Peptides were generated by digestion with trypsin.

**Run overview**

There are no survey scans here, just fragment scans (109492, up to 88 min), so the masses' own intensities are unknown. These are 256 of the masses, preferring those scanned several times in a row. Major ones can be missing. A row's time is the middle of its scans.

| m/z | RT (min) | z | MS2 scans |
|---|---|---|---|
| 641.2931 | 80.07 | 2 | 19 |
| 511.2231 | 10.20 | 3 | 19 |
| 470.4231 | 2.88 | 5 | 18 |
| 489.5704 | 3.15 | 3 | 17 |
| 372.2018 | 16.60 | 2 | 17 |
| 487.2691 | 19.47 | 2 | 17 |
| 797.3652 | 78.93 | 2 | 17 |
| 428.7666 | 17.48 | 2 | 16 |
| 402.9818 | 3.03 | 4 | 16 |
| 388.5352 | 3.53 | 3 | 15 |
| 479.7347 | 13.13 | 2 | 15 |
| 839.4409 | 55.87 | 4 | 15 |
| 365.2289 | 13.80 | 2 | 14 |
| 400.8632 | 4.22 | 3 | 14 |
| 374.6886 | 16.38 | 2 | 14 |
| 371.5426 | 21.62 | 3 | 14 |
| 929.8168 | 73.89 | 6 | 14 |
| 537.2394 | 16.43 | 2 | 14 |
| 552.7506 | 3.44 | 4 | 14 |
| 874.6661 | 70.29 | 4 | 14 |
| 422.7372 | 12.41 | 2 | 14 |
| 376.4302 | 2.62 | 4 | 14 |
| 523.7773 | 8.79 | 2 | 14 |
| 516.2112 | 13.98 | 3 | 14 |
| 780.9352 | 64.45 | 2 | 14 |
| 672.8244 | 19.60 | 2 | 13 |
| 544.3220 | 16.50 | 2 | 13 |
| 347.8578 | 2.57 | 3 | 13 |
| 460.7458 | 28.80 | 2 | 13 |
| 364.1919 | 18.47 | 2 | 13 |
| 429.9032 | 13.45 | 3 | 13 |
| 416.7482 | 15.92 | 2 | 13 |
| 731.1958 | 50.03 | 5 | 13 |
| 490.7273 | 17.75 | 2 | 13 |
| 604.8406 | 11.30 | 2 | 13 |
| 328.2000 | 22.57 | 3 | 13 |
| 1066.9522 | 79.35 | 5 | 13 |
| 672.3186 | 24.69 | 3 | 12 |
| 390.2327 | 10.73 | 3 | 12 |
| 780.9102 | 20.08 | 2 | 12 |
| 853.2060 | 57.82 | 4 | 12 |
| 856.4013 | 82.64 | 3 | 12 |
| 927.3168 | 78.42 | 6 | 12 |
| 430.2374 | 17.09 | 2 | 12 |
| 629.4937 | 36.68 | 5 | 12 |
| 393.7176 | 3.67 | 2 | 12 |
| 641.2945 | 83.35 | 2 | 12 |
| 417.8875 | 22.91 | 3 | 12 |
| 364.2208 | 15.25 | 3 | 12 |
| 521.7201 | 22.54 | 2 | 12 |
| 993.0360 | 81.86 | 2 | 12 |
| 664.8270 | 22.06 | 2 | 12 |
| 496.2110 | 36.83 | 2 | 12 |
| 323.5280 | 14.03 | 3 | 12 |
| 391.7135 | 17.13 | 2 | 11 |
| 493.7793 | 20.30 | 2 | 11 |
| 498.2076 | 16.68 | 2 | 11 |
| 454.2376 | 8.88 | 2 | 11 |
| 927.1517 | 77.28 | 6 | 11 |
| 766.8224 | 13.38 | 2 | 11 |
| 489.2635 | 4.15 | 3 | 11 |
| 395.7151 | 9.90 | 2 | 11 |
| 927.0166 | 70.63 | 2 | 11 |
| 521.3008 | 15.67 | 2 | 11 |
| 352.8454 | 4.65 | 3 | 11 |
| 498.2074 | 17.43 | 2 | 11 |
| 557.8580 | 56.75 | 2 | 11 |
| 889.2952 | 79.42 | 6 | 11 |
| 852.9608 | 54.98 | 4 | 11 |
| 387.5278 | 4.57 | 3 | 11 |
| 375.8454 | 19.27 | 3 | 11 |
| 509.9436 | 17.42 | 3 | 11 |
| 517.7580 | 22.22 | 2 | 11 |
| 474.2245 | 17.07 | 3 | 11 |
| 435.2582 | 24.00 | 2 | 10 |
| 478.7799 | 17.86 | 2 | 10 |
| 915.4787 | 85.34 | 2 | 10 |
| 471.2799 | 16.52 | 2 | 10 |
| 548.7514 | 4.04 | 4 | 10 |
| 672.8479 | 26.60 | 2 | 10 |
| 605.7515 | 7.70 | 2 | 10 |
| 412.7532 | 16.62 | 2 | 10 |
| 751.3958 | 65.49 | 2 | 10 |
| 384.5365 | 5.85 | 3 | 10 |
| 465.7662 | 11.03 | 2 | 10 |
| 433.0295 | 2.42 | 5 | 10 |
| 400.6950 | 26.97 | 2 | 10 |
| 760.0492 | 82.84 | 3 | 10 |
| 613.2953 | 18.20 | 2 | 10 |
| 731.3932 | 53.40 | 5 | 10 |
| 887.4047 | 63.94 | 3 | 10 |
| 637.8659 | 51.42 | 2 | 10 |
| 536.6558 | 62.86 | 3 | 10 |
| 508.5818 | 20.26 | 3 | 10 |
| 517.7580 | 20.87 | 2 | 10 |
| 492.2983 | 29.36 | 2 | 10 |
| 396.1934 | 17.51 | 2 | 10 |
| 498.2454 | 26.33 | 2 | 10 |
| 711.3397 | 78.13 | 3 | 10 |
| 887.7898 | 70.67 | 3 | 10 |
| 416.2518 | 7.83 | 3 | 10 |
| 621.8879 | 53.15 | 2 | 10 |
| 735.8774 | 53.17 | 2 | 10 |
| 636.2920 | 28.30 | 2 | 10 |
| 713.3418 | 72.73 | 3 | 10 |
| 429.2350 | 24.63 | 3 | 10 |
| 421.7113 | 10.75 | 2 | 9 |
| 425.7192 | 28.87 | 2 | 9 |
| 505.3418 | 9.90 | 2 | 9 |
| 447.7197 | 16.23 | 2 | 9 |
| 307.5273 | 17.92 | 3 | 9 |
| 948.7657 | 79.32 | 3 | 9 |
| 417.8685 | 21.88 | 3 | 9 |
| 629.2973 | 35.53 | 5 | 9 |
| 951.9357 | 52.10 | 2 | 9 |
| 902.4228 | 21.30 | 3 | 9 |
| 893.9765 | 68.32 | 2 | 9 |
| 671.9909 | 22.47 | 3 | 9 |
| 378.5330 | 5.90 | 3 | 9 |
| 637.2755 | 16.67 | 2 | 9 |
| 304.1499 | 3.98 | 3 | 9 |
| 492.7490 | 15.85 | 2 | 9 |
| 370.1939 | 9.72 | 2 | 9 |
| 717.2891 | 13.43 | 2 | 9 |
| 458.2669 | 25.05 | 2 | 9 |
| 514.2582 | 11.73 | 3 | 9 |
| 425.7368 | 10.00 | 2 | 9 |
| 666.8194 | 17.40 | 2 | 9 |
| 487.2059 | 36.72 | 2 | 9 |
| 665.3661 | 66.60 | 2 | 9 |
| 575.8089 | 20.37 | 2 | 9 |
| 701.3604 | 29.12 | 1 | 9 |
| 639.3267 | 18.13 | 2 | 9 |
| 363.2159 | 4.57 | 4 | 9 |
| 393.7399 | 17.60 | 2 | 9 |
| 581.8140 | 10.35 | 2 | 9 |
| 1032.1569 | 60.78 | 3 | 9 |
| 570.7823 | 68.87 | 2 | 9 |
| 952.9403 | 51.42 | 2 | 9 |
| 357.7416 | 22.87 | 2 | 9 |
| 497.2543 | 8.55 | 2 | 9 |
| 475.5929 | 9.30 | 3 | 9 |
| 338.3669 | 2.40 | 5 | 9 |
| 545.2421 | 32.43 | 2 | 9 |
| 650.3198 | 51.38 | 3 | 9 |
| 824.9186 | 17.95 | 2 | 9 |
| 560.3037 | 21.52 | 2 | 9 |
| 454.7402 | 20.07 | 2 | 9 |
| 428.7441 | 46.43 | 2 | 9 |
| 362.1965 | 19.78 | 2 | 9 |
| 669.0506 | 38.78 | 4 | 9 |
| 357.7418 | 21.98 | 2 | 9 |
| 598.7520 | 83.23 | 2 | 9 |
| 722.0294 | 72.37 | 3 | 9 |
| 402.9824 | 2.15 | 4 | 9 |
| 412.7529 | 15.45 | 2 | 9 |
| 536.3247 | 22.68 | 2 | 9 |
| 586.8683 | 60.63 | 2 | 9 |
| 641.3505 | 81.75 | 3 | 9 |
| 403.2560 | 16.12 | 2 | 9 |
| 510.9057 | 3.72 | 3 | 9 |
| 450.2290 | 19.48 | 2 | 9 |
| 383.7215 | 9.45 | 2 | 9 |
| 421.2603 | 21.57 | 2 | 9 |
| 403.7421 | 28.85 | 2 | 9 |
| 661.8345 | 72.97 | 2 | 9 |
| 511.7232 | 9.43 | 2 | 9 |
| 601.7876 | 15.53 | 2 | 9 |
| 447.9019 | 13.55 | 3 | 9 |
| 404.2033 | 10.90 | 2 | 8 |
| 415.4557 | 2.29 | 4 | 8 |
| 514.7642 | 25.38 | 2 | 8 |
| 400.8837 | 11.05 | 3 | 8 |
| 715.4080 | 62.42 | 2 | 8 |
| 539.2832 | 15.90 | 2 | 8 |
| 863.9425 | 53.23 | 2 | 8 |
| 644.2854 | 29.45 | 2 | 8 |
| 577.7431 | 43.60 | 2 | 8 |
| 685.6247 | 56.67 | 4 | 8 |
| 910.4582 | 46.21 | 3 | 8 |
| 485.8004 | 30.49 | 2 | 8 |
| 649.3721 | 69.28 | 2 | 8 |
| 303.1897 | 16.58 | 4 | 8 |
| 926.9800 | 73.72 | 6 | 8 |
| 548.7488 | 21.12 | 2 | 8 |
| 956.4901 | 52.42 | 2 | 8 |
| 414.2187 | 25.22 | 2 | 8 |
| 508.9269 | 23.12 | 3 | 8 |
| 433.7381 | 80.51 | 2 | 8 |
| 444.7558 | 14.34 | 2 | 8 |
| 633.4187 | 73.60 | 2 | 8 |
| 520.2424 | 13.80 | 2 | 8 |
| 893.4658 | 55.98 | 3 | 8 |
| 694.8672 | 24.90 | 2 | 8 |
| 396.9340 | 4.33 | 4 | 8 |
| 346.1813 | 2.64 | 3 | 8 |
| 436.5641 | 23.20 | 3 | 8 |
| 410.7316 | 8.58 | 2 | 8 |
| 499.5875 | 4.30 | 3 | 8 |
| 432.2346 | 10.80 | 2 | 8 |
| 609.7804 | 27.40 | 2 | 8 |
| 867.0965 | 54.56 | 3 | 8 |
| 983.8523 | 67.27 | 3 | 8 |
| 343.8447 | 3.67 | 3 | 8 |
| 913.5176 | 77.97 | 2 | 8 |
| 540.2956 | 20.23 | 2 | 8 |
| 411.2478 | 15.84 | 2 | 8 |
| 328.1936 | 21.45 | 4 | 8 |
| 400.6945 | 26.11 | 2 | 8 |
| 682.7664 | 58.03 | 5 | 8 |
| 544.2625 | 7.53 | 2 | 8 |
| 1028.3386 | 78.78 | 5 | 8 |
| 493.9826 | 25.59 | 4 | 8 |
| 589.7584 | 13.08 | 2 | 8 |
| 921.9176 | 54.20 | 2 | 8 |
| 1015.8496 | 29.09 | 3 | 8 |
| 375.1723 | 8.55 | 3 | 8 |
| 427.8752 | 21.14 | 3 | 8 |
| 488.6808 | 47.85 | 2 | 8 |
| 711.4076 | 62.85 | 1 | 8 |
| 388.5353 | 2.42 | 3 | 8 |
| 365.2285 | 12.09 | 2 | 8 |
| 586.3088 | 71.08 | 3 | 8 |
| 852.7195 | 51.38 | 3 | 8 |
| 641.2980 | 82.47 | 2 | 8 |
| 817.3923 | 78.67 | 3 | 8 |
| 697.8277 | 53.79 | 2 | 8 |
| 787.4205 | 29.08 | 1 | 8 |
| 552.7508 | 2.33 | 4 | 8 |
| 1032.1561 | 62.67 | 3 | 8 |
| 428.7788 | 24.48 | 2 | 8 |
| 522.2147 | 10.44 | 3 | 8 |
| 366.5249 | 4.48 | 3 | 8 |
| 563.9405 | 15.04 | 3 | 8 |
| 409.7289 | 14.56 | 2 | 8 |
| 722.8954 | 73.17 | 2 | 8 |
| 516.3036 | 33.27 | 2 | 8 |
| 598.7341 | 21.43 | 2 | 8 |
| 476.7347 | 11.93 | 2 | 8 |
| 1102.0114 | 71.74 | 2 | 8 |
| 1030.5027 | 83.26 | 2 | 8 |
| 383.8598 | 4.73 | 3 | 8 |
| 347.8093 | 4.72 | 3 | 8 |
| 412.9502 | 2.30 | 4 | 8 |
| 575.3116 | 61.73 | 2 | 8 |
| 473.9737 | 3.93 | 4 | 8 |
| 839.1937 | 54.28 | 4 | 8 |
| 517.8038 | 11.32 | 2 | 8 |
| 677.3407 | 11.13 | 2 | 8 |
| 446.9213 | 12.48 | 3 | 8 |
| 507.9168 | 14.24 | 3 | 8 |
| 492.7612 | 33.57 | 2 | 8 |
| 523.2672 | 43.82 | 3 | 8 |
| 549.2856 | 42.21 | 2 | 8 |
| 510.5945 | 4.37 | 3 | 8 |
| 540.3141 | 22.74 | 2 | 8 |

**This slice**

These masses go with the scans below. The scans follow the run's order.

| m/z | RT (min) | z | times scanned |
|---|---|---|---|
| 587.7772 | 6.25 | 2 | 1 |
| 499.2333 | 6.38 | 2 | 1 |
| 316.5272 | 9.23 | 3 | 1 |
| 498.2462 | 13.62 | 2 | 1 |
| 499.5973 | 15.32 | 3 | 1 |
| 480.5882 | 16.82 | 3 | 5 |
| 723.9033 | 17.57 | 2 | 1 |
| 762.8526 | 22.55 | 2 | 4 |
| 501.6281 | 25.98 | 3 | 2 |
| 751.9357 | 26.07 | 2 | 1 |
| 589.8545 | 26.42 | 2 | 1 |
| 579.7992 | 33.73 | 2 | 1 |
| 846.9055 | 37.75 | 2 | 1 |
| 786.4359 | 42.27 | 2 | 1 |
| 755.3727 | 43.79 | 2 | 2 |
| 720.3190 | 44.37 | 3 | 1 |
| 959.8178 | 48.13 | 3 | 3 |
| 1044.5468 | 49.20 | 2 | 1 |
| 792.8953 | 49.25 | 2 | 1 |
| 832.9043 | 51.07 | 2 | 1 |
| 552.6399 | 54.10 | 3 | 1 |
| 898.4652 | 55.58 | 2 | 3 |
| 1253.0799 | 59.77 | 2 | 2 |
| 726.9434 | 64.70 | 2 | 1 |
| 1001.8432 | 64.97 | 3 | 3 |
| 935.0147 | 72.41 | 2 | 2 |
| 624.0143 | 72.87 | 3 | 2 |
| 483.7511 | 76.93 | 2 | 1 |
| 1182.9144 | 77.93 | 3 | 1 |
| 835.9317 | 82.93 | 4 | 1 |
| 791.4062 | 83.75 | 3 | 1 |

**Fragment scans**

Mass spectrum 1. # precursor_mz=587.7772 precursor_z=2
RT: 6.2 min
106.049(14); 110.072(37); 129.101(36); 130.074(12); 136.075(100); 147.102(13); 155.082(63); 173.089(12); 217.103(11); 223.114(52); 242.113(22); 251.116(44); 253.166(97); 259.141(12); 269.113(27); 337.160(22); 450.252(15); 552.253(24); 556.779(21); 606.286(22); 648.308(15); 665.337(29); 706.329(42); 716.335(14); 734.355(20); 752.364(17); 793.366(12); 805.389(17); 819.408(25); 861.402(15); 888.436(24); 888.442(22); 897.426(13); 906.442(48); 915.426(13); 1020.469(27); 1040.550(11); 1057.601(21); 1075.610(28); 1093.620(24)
Proposed sequence: GPSQAQHISYS (confidence 99%)
Peak annotations:
mz,ion
136.075,imm Y
155.082,b2
906.442,b9
706.329,b7
110.072,imm H
1020.469,y9
269.113,y2
819.408,b8
888.436,b9-H2O
606.286,y5
337.160,internal AQH
242.113,b3
734.355,y6
805.389,y7
716.335,y6-H2O
106.049,y1
915.426,y8-H2O

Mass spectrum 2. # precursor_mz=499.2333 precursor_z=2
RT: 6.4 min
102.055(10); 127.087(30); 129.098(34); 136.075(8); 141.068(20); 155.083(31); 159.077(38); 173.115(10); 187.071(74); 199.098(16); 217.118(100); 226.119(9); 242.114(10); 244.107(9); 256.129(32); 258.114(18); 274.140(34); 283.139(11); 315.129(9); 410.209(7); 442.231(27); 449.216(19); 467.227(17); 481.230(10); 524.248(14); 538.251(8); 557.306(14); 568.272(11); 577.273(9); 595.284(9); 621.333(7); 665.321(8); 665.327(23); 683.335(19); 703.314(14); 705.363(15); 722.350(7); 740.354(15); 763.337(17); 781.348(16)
Proposed sequence: GEAGPSGPAGPT (confidence 99%)
Peak annotations:
mz,ion
217.118,y2
187.071,b2
159.077,a2
274.140,y3
256.129,y3-H2O
155.083,internal GP
127.087,internal GP-CO
442.231,y5
665.327,y8-H2O
683.335,y8
467.227,internal PSGPAG
763.337,b10-H2O
781.348,b10
740.354,y9
568.272,y7-H2O
283.139,internal GPAG
242.114,internal GPS
102.055,y1-H2O
226.119,internal AGP
315.129,b4
722.350,y9-H2O

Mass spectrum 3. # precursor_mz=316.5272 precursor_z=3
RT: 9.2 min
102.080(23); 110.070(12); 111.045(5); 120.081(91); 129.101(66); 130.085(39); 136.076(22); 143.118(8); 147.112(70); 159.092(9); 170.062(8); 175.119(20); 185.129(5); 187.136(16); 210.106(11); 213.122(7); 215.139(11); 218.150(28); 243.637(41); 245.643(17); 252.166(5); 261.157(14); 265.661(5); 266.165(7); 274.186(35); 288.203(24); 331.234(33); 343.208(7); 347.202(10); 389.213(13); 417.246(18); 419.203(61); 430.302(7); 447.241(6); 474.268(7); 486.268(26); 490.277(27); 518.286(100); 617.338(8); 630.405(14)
Proposed sequence: FRDVVLAK (confidence 99%)
Peak annotations:
mz,ion
120.081,imm F
147.112,y1
129.101,y1-H2O
419.203,b3
130.085,y1-NH3
331.234,y3
218.150,y2
210.106,b3^2
617.338,b5
430.302,y4

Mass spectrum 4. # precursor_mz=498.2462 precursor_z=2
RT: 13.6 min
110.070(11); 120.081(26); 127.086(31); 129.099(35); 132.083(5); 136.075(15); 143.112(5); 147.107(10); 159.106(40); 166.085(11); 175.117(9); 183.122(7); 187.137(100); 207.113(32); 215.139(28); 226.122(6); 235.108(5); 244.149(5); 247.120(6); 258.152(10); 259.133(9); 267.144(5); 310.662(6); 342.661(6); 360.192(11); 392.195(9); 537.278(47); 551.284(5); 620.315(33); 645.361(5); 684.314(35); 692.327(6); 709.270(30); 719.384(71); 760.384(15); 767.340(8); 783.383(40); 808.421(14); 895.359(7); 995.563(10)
Proposed sequence: SFDALEQGK selected as M+1 (confidence 40%)
Peak annotations:
mz,ion
207.113,a2
120.081,imm F
760.384,y7
645.361,y6
235.108,b2

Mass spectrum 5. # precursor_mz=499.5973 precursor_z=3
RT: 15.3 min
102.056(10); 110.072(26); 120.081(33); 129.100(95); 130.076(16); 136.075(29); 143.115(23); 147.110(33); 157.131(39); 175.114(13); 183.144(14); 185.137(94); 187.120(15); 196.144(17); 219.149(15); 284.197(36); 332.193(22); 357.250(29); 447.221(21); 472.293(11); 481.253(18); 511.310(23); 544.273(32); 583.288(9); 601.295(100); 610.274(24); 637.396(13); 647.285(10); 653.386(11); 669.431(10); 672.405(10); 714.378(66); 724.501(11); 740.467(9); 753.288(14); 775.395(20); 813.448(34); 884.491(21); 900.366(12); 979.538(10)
Proposed sequence: GVHAMGGM(+15.99)AAQIPIK (confidence 80%); or GVHAM(+15.99)GGMAAQIPIK (confidence 10%)
Peak annotations (top candidate):
mz,ion
129.100,a2
147.110,y1
357.250,y3
110.072,imm H
610.274,b7
669.431,y6
740.467,y7

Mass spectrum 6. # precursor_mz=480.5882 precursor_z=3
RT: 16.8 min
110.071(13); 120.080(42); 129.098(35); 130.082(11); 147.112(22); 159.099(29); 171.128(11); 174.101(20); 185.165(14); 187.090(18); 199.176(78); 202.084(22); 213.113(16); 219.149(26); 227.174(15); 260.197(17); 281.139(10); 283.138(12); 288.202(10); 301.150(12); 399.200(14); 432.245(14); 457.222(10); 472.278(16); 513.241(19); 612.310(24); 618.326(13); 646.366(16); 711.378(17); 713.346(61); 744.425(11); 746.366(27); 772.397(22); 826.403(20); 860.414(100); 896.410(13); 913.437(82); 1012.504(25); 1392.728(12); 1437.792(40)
Proposed sequence: LINSVSDVVNHDK (confidence 99%)
Peak annotations:
mz,ion
913.437,y8
1012.504,y9
612.310,y5
147.112,y1
826.403,y7
513.241,y4
711.378,y6
227.174,b2
399.200,y3
896.410,y8-NH3
110.071,imm H
283.138,internal NSV-H2O
301.150,internal NSV
457.222,y8^2

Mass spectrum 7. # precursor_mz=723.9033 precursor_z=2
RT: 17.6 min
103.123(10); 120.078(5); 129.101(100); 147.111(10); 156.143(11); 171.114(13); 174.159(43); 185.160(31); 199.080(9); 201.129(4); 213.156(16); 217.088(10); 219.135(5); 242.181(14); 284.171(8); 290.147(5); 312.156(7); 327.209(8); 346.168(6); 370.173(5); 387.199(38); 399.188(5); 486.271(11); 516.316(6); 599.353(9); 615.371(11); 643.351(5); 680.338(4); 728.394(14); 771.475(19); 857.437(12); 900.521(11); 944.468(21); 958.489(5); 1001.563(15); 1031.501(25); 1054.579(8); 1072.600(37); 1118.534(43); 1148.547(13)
Proposed sequence: unassigned

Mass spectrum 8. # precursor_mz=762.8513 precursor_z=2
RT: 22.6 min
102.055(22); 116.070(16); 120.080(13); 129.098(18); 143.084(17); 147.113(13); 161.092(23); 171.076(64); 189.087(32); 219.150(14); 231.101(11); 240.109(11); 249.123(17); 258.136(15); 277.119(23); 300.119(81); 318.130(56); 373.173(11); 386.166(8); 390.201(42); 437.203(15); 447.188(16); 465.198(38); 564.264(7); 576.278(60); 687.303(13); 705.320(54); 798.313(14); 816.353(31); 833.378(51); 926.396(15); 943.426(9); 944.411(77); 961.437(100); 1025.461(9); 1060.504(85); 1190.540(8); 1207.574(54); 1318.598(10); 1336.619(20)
Proposed sequence: STEFVQQEWNEK (confidence 99%)
Peak annotations:
mz,ion
961.437,y7
1060.504,y8
300.119,b3-H2O
944.411,y7-NH3
171.076,b2-H2O
576.278,y4
318.130,b3
705.320,y5
1207.574,y9
833.378,y6
390.201,y3
465.198,b4
189.087,b2
816.353,y6-NH3
277.119,internal EF
161.092,a2
102.055,imm E
1336.619,y10
249.123,internal EF-CO
447.188,b4-H2O
437.203,a4
120.080,imm F
687.303,y5-H2O
147.113,y1
373.173,y3-NH3
1318.598,y10-H2O
943.426,y7-H2O
1190.540,y9-NH3
386.166,internal QQE
564.264,b5

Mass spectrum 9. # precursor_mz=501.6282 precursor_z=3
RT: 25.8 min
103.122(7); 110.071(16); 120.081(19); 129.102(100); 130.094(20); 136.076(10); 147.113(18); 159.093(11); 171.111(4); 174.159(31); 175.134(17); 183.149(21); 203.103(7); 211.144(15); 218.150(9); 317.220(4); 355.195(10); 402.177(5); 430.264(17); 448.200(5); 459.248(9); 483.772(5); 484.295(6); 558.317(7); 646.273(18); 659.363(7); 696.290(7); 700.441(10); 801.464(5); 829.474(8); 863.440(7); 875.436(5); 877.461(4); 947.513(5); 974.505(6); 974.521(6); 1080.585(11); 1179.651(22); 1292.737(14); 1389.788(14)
Proposed sequence: LPLVGGHEGAGVVVAK (confidence 99%)
Peak annotations:
mz,ion
129.102,y1-H2O
1179.651,y13
183.149,a2
147.113,y1
110.071,imm H
211.144,b2
1292.737,y14
1389.788,y15
1080.585,y12
700.441,y8
218.150,y2
829.474,y9
483.772,y10^2
317.220,y3

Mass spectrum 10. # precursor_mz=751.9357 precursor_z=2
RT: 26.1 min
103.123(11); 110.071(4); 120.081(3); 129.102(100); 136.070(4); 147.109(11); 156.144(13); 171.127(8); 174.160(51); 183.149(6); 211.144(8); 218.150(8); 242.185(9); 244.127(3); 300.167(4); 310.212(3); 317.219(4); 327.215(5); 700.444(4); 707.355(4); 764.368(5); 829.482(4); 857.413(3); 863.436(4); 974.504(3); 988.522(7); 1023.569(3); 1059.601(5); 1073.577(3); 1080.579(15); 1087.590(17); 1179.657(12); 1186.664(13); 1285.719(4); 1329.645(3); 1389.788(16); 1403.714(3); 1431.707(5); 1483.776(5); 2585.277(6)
The same neutral mass as scan 9, at another charge and at about the same time. The peaks in common include that scan's b2, y2, y3, y8, y9, y12, y13 and y15.
Proposed sequence: LPLVGGHEGAGVVVAK (confidence 99%)
Peak annotations:
mz,ion
129.102,y1-H2O
1087.590,b12
1389.788,y15
1080.579,y12
1186.664,b13
1179.657,y13
211.144,b2
218.150,y2
988.522,b11
183.149,a2
1059.601,a12
110.071,imm H
317.219,y3
1285.719,b14
700.444,y8
829.482,y9
1023.569,y11
310.212,internal PLV

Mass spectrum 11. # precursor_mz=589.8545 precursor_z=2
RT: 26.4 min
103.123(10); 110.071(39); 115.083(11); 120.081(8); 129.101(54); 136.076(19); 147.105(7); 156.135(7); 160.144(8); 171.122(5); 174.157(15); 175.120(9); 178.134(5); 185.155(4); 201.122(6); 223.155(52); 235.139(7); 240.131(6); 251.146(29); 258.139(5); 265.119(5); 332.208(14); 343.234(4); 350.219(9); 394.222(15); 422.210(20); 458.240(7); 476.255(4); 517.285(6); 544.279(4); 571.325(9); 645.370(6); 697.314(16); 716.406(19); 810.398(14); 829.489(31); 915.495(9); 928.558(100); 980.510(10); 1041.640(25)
Proposed sequence: HIVISLVNGAR (confidence 99%)
Peak annotations:
mz,ion
928.558,y9
223.155,a2
110.071,imm H
829.489,y8
251.146,b2
1041.640,y10
716.406,y7
350.219,b3
175.120,y1
201.122,internal IS

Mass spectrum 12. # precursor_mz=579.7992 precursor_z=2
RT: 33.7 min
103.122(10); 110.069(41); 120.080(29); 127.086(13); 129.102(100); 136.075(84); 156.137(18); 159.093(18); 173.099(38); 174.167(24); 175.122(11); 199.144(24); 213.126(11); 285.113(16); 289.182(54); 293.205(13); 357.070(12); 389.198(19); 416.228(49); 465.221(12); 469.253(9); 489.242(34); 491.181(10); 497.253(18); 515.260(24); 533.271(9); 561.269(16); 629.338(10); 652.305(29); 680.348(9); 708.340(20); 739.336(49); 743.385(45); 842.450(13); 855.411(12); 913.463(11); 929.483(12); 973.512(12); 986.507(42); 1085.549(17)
Proposed sequence: ATGSVNNVHFL (confidence 99%)
Peak annotations:
mz,ion
416.228,y3
743.385,y6
986.507,y9
110.069,imm H
120.080,imm F
842.450,y7
465.221,internal NNVH
929.483,y8
629.338,y5

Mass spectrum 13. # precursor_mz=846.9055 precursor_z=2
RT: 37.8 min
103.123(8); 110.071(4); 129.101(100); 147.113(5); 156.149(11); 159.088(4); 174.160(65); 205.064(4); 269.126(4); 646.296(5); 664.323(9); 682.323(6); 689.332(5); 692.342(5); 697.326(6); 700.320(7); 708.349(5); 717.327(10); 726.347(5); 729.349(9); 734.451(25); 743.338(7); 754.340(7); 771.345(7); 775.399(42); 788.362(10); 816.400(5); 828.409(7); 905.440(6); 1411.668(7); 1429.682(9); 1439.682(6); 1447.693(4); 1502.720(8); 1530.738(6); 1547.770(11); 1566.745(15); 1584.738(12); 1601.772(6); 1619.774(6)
Proposed sequence: GAAAANFNAP(+15.99)GSSLMGAVA (confidence 30%); or GAAAANFNAPGSSLM(+15.99)GAVA (confidence 25%)
Peak annotations (top candidate):
mz,ion
717.327,b8
788.362,b9
771.345,b9-NH3
905.440,y10
689.332,a8

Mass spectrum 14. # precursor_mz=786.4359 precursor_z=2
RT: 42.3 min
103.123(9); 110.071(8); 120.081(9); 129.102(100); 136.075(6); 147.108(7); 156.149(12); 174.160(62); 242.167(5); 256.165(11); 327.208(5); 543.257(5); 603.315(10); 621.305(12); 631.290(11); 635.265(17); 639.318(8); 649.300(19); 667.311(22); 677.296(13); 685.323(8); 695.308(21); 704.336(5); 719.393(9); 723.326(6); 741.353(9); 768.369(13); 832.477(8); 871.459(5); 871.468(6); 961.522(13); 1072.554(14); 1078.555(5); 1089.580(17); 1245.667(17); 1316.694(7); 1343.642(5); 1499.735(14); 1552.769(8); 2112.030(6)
Proposed sequence: AALAGVQEIDGSLTVK (confidence 90%)
Peak annotations:
mz,ion
129.102,y1-H2O
1245.667,y12
1089.580,y10
1072.554,y10-NH3
961.522,y9
256.165,b3
719.393,y7
832.477,y8
1316.694,y13

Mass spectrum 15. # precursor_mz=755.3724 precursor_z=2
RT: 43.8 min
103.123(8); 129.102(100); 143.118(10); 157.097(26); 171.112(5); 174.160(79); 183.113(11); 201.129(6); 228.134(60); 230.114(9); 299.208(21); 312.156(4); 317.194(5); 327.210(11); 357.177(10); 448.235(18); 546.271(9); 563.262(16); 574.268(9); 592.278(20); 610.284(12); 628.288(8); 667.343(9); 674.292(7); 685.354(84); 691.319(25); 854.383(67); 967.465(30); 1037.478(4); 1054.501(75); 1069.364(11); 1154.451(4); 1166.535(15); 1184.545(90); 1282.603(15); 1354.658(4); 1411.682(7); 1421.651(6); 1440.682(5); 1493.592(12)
Proposed sequence: VGAVESLYQDMAAR (confidence 99%)
Peak annotations:
mz,ion
129.102,a2
1054.501,y9
854.383,y7
228.134,b3
967.465,y8
157.097,b2
691.319,y6
592.278,y10^2
448.235,y4
563.262,y5
1282.603,y11
357.177,internal GAVE
143.118,internal AV-CO
674.292,y6-NH3
317.194,y3
171.112,internal AV
1037.478,y9-NH3

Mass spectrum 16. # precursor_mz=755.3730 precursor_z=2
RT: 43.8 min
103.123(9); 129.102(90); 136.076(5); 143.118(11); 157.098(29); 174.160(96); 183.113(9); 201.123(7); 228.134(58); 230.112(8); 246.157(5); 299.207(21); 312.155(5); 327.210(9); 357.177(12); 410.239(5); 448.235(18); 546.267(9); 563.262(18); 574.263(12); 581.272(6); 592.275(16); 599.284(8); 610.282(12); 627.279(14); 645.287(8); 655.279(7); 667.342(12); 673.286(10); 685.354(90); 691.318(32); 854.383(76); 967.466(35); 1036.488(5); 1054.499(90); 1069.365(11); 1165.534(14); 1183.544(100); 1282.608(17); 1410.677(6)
The same precursor as scan 15 and at about the same time. Recurring here: scan 15's y4, y5, y6, y7, y8, y9, y10^2 and y11.
Proposed sequence: VGAVESLYQDMAAR (confidence 99%)
Peak annotations:
mz,ion
1183.544,y10
1054.499,y9
129.102,a2
854.383,y7
228.134,b3
967.466,y8
691.318,y6
157.098,b2
448.235,y4
563.262,y5
1282.608,y11
592.275,y10^2
1165.534,y10-H2O
357.177,internal GAVE
183.113,internal SL-H2O
201.123,internal SL
1410.677,y13
136.076,imm Y
246.157,y2
1036.488,y9-H2O

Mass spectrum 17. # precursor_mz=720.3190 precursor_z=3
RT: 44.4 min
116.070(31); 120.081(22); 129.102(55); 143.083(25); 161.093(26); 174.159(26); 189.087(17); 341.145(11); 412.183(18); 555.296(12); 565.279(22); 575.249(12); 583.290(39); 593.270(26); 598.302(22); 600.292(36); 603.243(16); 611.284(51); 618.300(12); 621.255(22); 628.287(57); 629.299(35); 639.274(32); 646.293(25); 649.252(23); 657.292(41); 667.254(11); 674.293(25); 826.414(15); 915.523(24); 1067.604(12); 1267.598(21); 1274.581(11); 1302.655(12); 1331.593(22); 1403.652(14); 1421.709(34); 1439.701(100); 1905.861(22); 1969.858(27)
Proposed sequence: STN(+0.98)GDTHLGGEDFDIYM(+15.99)LR selected as M+1 (confidence 75%)
Peak annotations:
mz,ion
657.292,y11-H2O^2
1969.858,y17
161.093,a2
1905.861,y17-CH4SO
598.302,y4
1331.593,y11
120.081,imm F
1267.598,y11-CH4SO
189.087,b2
826.414,y6
1274.581,y10

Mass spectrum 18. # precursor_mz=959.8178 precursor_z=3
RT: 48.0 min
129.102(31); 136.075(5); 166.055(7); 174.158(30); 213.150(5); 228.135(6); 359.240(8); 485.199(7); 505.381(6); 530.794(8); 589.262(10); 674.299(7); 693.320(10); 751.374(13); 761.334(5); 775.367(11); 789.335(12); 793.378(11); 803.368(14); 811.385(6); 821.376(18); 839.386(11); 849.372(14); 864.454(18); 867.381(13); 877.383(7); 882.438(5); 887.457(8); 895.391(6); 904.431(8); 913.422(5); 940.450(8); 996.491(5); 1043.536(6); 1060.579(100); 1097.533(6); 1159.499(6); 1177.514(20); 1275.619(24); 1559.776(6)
Proposed sequence: KDFSTNPNSADVVLNSQPVLNYDALR (confidence 90%)
Peak annotations:
mz,ion
1060.579,y9
1177.514,b11
864.454,y7
751.374,y6
793.378,b15-NH3^2
693.320,b6
589.262,b11^2
530.794,y9^2
359.240,y3
485.199,internal PNSAD
228.135,internal LN
1159.499,b11-H2O
136.075,imm Y

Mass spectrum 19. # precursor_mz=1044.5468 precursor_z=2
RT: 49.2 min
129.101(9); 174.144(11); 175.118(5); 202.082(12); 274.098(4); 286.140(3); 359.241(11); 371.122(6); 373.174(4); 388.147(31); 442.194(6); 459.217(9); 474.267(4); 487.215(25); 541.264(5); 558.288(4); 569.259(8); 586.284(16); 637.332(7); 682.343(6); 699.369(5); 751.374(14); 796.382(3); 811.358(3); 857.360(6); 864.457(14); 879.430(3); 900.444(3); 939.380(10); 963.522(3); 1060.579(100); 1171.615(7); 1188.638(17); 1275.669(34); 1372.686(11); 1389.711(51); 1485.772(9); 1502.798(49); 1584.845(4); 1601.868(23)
Relative to scan 18, the neutral mass is about 789.35 Da lighter. Recurring here: scan 18's y3, y6, y7 and y9.
Proposed sequence: NSADVVLNSQPVLNYDALR (confidence 90%)
Peak annotations:
mz,ion
1060.579,y9
1389.711,y12
1502.798,y13
1275.669,y11
388.147,b4
487.215,b5
1601.868,y14
1188.638,y10
586.284,b6
751.374,y6
864.457,y7
202.082,b2
359.241,y3
1372.686,y12-NH3
459.217,a5
1485.772,y13-NH3
569.259,b6-NH3
637.332,y5
1171.615,y10-NH3
371.122,b4-NH3
682.343,b7-NH3
699.369,b7
175.118,y1
1584.845,y14-NH3
373.174,internal SADV
558.288,a6
474.267,y4
900.444,b9
286.140,internal ADV
963.522,y8
796.382,b8-NH3

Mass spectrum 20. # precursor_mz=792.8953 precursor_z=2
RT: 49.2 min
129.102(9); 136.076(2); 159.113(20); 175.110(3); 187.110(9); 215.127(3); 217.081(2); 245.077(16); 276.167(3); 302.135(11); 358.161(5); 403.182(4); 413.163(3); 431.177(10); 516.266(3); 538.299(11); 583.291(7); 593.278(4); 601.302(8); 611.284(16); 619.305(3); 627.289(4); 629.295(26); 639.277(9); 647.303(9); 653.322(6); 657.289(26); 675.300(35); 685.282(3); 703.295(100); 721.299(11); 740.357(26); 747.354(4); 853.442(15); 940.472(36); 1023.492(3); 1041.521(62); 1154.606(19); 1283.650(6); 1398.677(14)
Proposed sequence: SVDELTSLSDYVTR (confidence 90%)
Peak annotations:
mz,ion
1041.521,y9
940.472,y8
740.357,y6
159.113,a2
1154.606,y10
245.077,internal DE
853.442,y7
1398.677,y12
538.299,y4
302.135,b3
431.177,b4
187.110,b2
653.322,y5
1283.650,y11
358.161,internal DEL
403.182,a4
413.163,b4-H2O
276.167,y2
136.076,imm Y
217.081,internal DE-CO

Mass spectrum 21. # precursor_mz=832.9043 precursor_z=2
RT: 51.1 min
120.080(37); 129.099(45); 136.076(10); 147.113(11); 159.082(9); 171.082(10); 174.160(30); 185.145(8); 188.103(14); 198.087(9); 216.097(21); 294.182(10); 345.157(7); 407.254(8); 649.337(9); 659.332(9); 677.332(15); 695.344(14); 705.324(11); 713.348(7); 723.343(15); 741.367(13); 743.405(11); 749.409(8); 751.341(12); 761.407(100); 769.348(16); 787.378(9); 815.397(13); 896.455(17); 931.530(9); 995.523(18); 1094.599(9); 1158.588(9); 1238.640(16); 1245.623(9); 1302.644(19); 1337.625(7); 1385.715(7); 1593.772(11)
Proposed sequence: NTFGSYVM(+15.99)ENVLFK (confidence 99%)
Peak annotations:
mz,ion
120.080,imm F
216.097,b2
1302.644,y11
995.523,y8
896.455,y7
769.348,b7
1238.640,y11-CH4SO
188.103,a2
751.341,b7-H2O
147.113,y1
136.076,imm Y
294.182,y2
198.087,b2-H2O
931.530,y8-CH4SO
1245.623,y10
1158.588,y9
345.157,b3-H2O
1385.715,y12-CH4SO

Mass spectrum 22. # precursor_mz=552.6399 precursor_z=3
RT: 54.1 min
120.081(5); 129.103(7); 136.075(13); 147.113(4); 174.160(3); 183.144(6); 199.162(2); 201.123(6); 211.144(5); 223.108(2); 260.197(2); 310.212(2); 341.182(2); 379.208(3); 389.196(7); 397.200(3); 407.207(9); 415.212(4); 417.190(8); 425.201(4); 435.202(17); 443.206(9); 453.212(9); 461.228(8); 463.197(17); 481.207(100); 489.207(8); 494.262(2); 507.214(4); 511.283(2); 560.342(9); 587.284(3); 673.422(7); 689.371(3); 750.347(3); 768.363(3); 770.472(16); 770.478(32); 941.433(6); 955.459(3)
Proposed sequence: YSGTLYTVPLVNSLK selected as M+1 (confidence 90%)
Peak annotations:
mz,ion
770.478,y7
136.075,imm Y
560.342,y5
673.422,y6
129.103,y1-H2O
147.113,y1
768.363,b7-H2O
223.108,a2
260.197,y2

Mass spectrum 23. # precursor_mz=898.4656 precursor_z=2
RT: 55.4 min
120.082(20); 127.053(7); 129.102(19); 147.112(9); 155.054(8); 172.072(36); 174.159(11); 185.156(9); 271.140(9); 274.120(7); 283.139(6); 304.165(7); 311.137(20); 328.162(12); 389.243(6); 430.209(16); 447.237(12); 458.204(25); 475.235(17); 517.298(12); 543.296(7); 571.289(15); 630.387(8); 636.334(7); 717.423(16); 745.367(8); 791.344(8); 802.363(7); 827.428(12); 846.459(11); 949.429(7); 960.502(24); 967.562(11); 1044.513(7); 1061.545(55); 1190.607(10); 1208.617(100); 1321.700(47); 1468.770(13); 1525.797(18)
Proposed sequence: GNVGFIFTNESLQEIK (confidence 99%)
Peak annotations:
mz,ion
1208.617,y10
1061.545,y9
1321.700,y11
172.072,b2
458.204,b5-NH3
960.502,y8
120.082,imm F
311.137,b4-NH3
129.102,y1-H2O
1525.797,y13
475.235,b5
717.423,y6
571.289,b6-NH3
1468.770,y12
517.298,y4
328.162,b4
447.237,a5
846.459,y7
1190.607,y10-H2O
147.112,y1
271.140,b3
630.387,y5
1044.513,y9-NH3
304.165,internal VGF
389.243,y3

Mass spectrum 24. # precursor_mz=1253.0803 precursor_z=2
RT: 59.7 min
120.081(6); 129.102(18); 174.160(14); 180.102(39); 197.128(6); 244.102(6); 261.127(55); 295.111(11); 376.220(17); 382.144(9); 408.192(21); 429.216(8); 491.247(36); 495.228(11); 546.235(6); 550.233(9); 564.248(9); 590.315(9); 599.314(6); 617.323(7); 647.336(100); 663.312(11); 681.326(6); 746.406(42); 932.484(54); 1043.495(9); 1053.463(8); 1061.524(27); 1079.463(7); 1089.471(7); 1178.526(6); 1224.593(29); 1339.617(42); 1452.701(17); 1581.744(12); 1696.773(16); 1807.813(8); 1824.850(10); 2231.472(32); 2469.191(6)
Proposed sequence: IM(+15.99)FSSVQDEIDYEWVGVDTQK (confidence 99%)
Peak annotations:
mz,ion
647.336,y6
261.127,b2
932.484,y8
746.406,y7
1339.617,y11
491.247,y4
1224.593,y10
1061.524,y9
408.192,b3
129.102,y1-H2O
1452.701,y12
376.220,y3
1696.773,y14
1581.744,y13
495.228,b4
663.312,b6-H2O
295.111,internal M(+15.99)F
564.248,b5-H2O
590.315,y5
382.144,internal M(+15.99)FS
1807.813,y15-NH3
1053.463,b9
681.326,b6
120.081,imm F
197.128,b2-CH4SO

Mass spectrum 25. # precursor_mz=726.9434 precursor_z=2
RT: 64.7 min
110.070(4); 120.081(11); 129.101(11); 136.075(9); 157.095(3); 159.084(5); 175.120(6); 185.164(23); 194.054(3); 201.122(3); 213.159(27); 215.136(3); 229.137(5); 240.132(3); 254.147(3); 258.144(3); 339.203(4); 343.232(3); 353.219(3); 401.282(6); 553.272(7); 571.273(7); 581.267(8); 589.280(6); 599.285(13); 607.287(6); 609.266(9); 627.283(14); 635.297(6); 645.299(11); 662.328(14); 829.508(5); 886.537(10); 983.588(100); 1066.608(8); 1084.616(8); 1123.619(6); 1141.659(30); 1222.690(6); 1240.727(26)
Proposed sequence: IVVGTPGTVLDLIR (confidence 99%)
Peak annotations:
mz,ion
983.588,y9
1141.659,y11
213.159,b2
1240.727,y12
185.164,a2
129.101,internal VG-CO
886.537,y8
175.120,y1
401.282,y3
829.508,y7
201.122,internal TV
157.095,internal VG
240.132,internal VGT-H2O
258.144,internal VGT

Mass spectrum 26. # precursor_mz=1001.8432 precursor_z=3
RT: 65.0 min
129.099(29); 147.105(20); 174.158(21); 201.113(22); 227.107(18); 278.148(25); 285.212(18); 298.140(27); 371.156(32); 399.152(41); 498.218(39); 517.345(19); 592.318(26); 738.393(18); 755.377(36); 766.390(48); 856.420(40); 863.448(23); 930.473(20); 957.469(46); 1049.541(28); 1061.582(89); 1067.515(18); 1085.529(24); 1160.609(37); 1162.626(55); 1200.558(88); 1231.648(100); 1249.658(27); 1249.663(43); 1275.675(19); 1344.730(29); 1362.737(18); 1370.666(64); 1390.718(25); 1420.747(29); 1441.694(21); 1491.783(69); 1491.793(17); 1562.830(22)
Proposed sequence: APEALFHPSVLSLEAAGIDQTTYNSIMK (confidence 99%)
Peak annotations:
mz,ion
1231.648,b12-H2O
1200.558,y10
1491.783,b14
1370.666,y12
1162.626,b11
766.390,b7
957.469,y8
856.420,y7
755.377,y6
1344.730,b13-H2O
1049.541,b10
298.140,b3
1249.658,b12
592.318,y5
1085.529,y9
863.448,b8
1562.830,b15
1441.694,y13
738.393,a7
1362.737,b13
1067.515,y9-H2O

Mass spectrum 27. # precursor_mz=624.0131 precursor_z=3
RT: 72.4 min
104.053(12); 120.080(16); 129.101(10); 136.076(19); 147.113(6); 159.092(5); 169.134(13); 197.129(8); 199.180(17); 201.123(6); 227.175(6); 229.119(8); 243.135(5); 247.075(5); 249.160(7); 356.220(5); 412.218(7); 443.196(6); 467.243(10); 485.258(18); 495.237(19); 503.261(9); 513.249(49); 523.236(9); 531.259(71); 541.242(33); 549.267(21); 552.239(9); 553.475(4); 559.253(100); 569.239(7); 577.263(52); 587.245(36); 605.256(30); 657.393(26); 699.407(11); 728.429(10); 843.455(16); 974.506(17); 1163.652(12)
Proposed sequence: LIEVMLPVMDAPSNLVK selected as M+1 (confidence 99%)
Peak annotations:
mz,ion
657.393,y6
974.506,y9
199.180,a2
843.455,y8
104.053,imm M
699.407,b6
129.101,y1-H2O
728.429,y7
147.113,y1
227.175,b2
356.220,b3

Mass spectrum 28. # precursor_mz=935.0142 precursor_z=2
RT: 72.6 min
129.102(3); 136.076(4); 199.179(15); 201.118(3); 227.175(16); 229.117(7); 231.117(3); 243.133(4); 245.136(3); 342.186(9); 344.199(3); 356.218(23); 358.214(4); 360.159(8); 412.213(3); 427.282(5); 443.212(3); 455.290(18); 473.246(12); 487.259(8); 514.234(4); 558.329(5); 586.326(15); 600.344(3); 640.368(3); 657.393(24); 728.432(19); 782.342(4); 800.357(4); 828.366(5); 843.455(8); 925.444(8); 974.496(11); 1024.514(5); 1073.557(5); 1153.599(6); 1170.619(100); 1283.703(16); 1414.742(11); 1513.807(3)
Proposed sequence: LIEVMLPVMDAPSNLVK (confidence 99%)
Peak annotations:
mz,ion
1170.619,y11
657.393,y6
356.218,b3
728.432,y7
455.290,b4
1283.703,y12
227.175,b2
586.326,b5
199.179,a2
473.246,internal IEVM
1414.742,y13
974.496,y9
342.186,internal MLP
843.455,y8
360.159,internal EVM
229.117,internal EV
1153.599,y11-NH3
558.329,a5
1073.557,y10
243.133,internal IE
514.234,internal PVMDA
640.368,y6-NH3
1513.807,y14
129.102,y1-H2O
231.117,internal VM
344.199,internal VML

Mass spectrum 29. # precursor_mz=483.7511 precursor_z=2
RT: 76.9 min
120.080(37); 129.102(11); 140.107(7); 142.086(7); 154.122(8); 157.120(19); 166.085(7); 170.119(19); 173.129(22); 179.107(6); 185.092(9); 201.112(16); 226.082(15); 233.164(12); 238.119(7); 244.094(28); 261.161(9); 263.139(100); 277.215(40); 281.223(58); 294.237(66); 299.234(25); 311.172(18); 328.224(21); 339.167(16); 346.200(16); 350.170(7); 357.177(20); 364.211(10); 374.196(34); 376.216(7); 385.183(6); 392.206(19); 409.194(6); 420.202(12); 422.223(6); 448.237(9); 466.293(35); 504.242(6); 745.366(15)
Proposed sequence: ENIFLSPF (confidence 99%)
Peak annotations:
mz,ion
263.139,y2
120.080,imm F
244.094,b2
357.177,b3
339.167,b3-H2O
226.082,b2-H2O
166.085,y1
350.170,y3
504.242,b4

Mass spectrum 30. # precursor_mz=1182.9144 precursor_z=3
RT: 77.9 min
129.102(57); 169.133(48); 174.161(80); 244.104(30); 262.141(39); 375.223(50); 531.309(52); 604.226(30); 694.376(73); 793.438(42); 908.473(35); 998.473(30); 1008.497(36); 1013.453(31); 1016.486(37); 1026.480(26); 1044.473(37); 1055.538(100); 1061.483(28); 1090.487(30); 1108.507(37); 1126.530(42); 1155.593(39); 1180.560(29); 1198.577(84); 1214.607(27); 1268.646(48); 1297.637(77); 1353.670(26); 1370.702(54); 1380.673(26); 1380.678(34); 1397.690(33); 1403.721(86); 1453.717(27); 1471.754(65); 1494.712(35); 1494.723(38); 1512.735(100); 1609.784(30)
Proposed sequence: EN(+0.98)LFFTHQLAVTNPVSNYTTNVFDVYGVIDK (confidence 30%); or ENLFFTHQLAVTNPVSN(+0.98)YTTNVFDVYGVIDK (confidence 20%); or ENLFFTHQLAVTNPVSNYTTN(+0.98)VFDVYGVIDK (confidence 10%); or ENLFFTHQLAVTN(+0.98)PVSNYTTNVFDVYGVIDK (confidence 5%)
Peak annotations (top candidate):
mz,ion
1512.735,y27-H2O^2
1055.538,y9
694.376,y6
129.102,y1-H2O
531.309,y5
375.223,y3
1268.646,y11
793.438,y7
262.141,y2
908.473,y8
1397.690,y25^2
1453.717,y13-NH3

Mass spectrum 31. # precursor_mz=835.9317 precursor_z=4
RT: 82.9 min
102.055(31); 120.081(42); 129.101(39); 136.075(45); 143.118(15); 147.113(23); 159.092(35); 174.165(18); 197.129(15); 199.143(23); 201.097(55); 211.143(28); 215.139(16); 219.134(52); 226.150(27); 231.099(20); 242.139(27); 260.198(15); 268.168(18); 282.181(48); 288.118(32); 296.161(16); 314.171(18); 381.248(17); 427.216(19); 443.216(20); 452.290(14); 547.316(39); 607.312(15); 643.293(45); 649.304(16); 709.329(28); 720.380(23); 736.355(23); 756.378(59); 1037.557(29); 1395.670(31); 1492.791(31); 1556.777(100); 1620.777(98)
Proposed sequence: EAIEAEIPLAVAITEGIPQHDM(+15.99)LYIAEM(+15.99)LK (confidence 90%)
Peak annotations:
mz,ion
1556.777,y13-CH4SO
1620.777,y13
756.378,b7
282.181,internal PLA
643.293,b6
136.075,imm Y
129.101,y1-H2O
288.118,internal TEG
102.055,a1
1395.670,y11
1037.557,b10
147.113,y1
443.216,b4
314.171,b3
268.168,internal GIP
381.248,internal PLAV
296.161,b3-H2O
607.312,y5
260.198,y2
452.290,internal PLAVA

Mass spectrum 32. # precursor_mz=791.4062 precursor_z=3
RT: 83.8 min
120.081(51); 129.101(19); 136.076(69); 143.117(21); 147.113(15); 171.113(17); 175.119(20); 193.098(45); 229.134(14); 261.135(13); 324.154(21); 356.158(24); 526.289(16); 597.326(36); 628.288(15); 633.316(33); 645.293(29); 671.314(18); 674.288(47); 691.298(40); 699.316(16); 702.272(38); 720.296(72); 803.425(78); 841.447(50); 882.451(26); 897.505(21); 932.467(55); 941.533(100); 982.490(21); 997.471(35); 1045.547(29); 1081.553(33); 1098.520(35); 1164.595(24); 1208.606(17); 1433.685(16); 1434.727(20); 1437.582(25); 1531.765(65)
Proposed sequence: SPVLEAPFPPEYLEGLTDELR (confidence 99%)
Peak annotations:
mz,ion
803.425,y7
136.076,imm Y
1531.765,y13
932.467,y8
120.081,imm F
841.447,b8
597.326,b6
633.316,y5
1045.547,y9
1164.595,b11
143.117,internal GL-CO
324.154,internal PPE
175.119,y1
1434.727,y12
1208.606,y10
171.113,internal GL
526.289,b5

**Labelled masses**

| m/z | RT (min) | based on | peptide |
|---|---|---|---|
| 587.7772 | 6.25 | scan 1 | GPSQAQHISYS |
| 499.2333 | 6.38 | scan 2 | GEAGPSGPAGPT |
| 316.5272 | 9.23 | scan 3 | FRDVVLAK |
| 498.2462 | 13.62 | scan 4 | SFDALEQGK selected as M+1 (only a guess) |
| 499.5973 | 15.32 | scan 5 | GVHAMGGM(+15.99)AAQIPIK (site uncertain) |
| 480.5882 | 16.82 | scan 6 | LINSVSDVVNHDK |
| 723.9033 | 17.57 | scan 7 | unlabelled |
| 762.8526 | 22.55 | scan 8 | STEFVQQEWNEK |
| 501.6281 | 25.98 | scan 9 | LPLVGGHEGAGVVVAK |
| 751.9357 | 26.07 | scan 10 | LPLVGGHEGAGVVVAK |
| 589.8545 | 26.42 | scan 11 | HIVISLVNGAR |
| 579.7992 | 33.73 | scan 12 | ATGSVNNVHFL |
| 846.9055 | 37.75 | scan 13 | GAAAANFNAP(+15.99)GSSLMGAVA (only a guess) |
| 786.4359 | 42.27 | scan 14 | AALAGVQEIDGSLTVK |
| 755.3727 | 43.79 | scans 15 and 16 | VGAVESLYQDMAAR |
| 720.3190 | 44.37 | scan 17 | STN(+0.98)GDTHLGGEDFDIYM(+15.99)LR selected as M+1 (uncertain) |
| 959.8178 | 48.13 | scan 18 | KDFSTNPNSADVVLNSQPVLNYDALR |
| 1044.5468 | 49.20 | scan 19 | NSADVVLNSQPVLNYDALR |
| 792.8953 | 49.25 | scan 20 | SVDELTSLSDYVTR |
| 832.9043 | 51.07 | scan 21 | NTFGSYVM(+15.99)ENVLFK |
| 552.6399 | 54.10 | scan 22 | YSGTLYTVPLVNSLK selected as M+1 |
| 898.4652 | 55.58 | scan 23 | GNVGFIFTNESLQEIK |
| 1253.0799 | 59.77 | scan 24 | IM(+15.99)FSSVQDEIDYEWVGVDTQK |
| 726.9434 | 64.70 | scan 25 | IVVGTPGTVLDLIR |
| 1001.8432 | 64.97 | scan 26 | APEALFHPSVLSLEAAGIDQTTYNSIMK |
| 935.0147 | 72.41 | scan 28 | LIEVMLPVMDAPSNLVK |
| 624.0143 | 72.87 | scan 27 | LIEVMLPVMDAPSNLVK selected as M+1 |
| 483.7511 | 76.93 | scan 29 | ENIFLSPF |
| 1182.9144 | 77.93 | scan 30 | EN(+0.98)LFFTHQLAVTNPVSNYTTNVFDVYGVIDK (only a guess) |
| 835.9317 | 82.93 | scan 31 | EAIEAEIPLAVAITEGIPQHDM(+15.99)LYIAEM(+15.99)LK |
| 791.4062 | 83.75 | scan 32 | SPVLEAPFPPEYLEGLTDELR |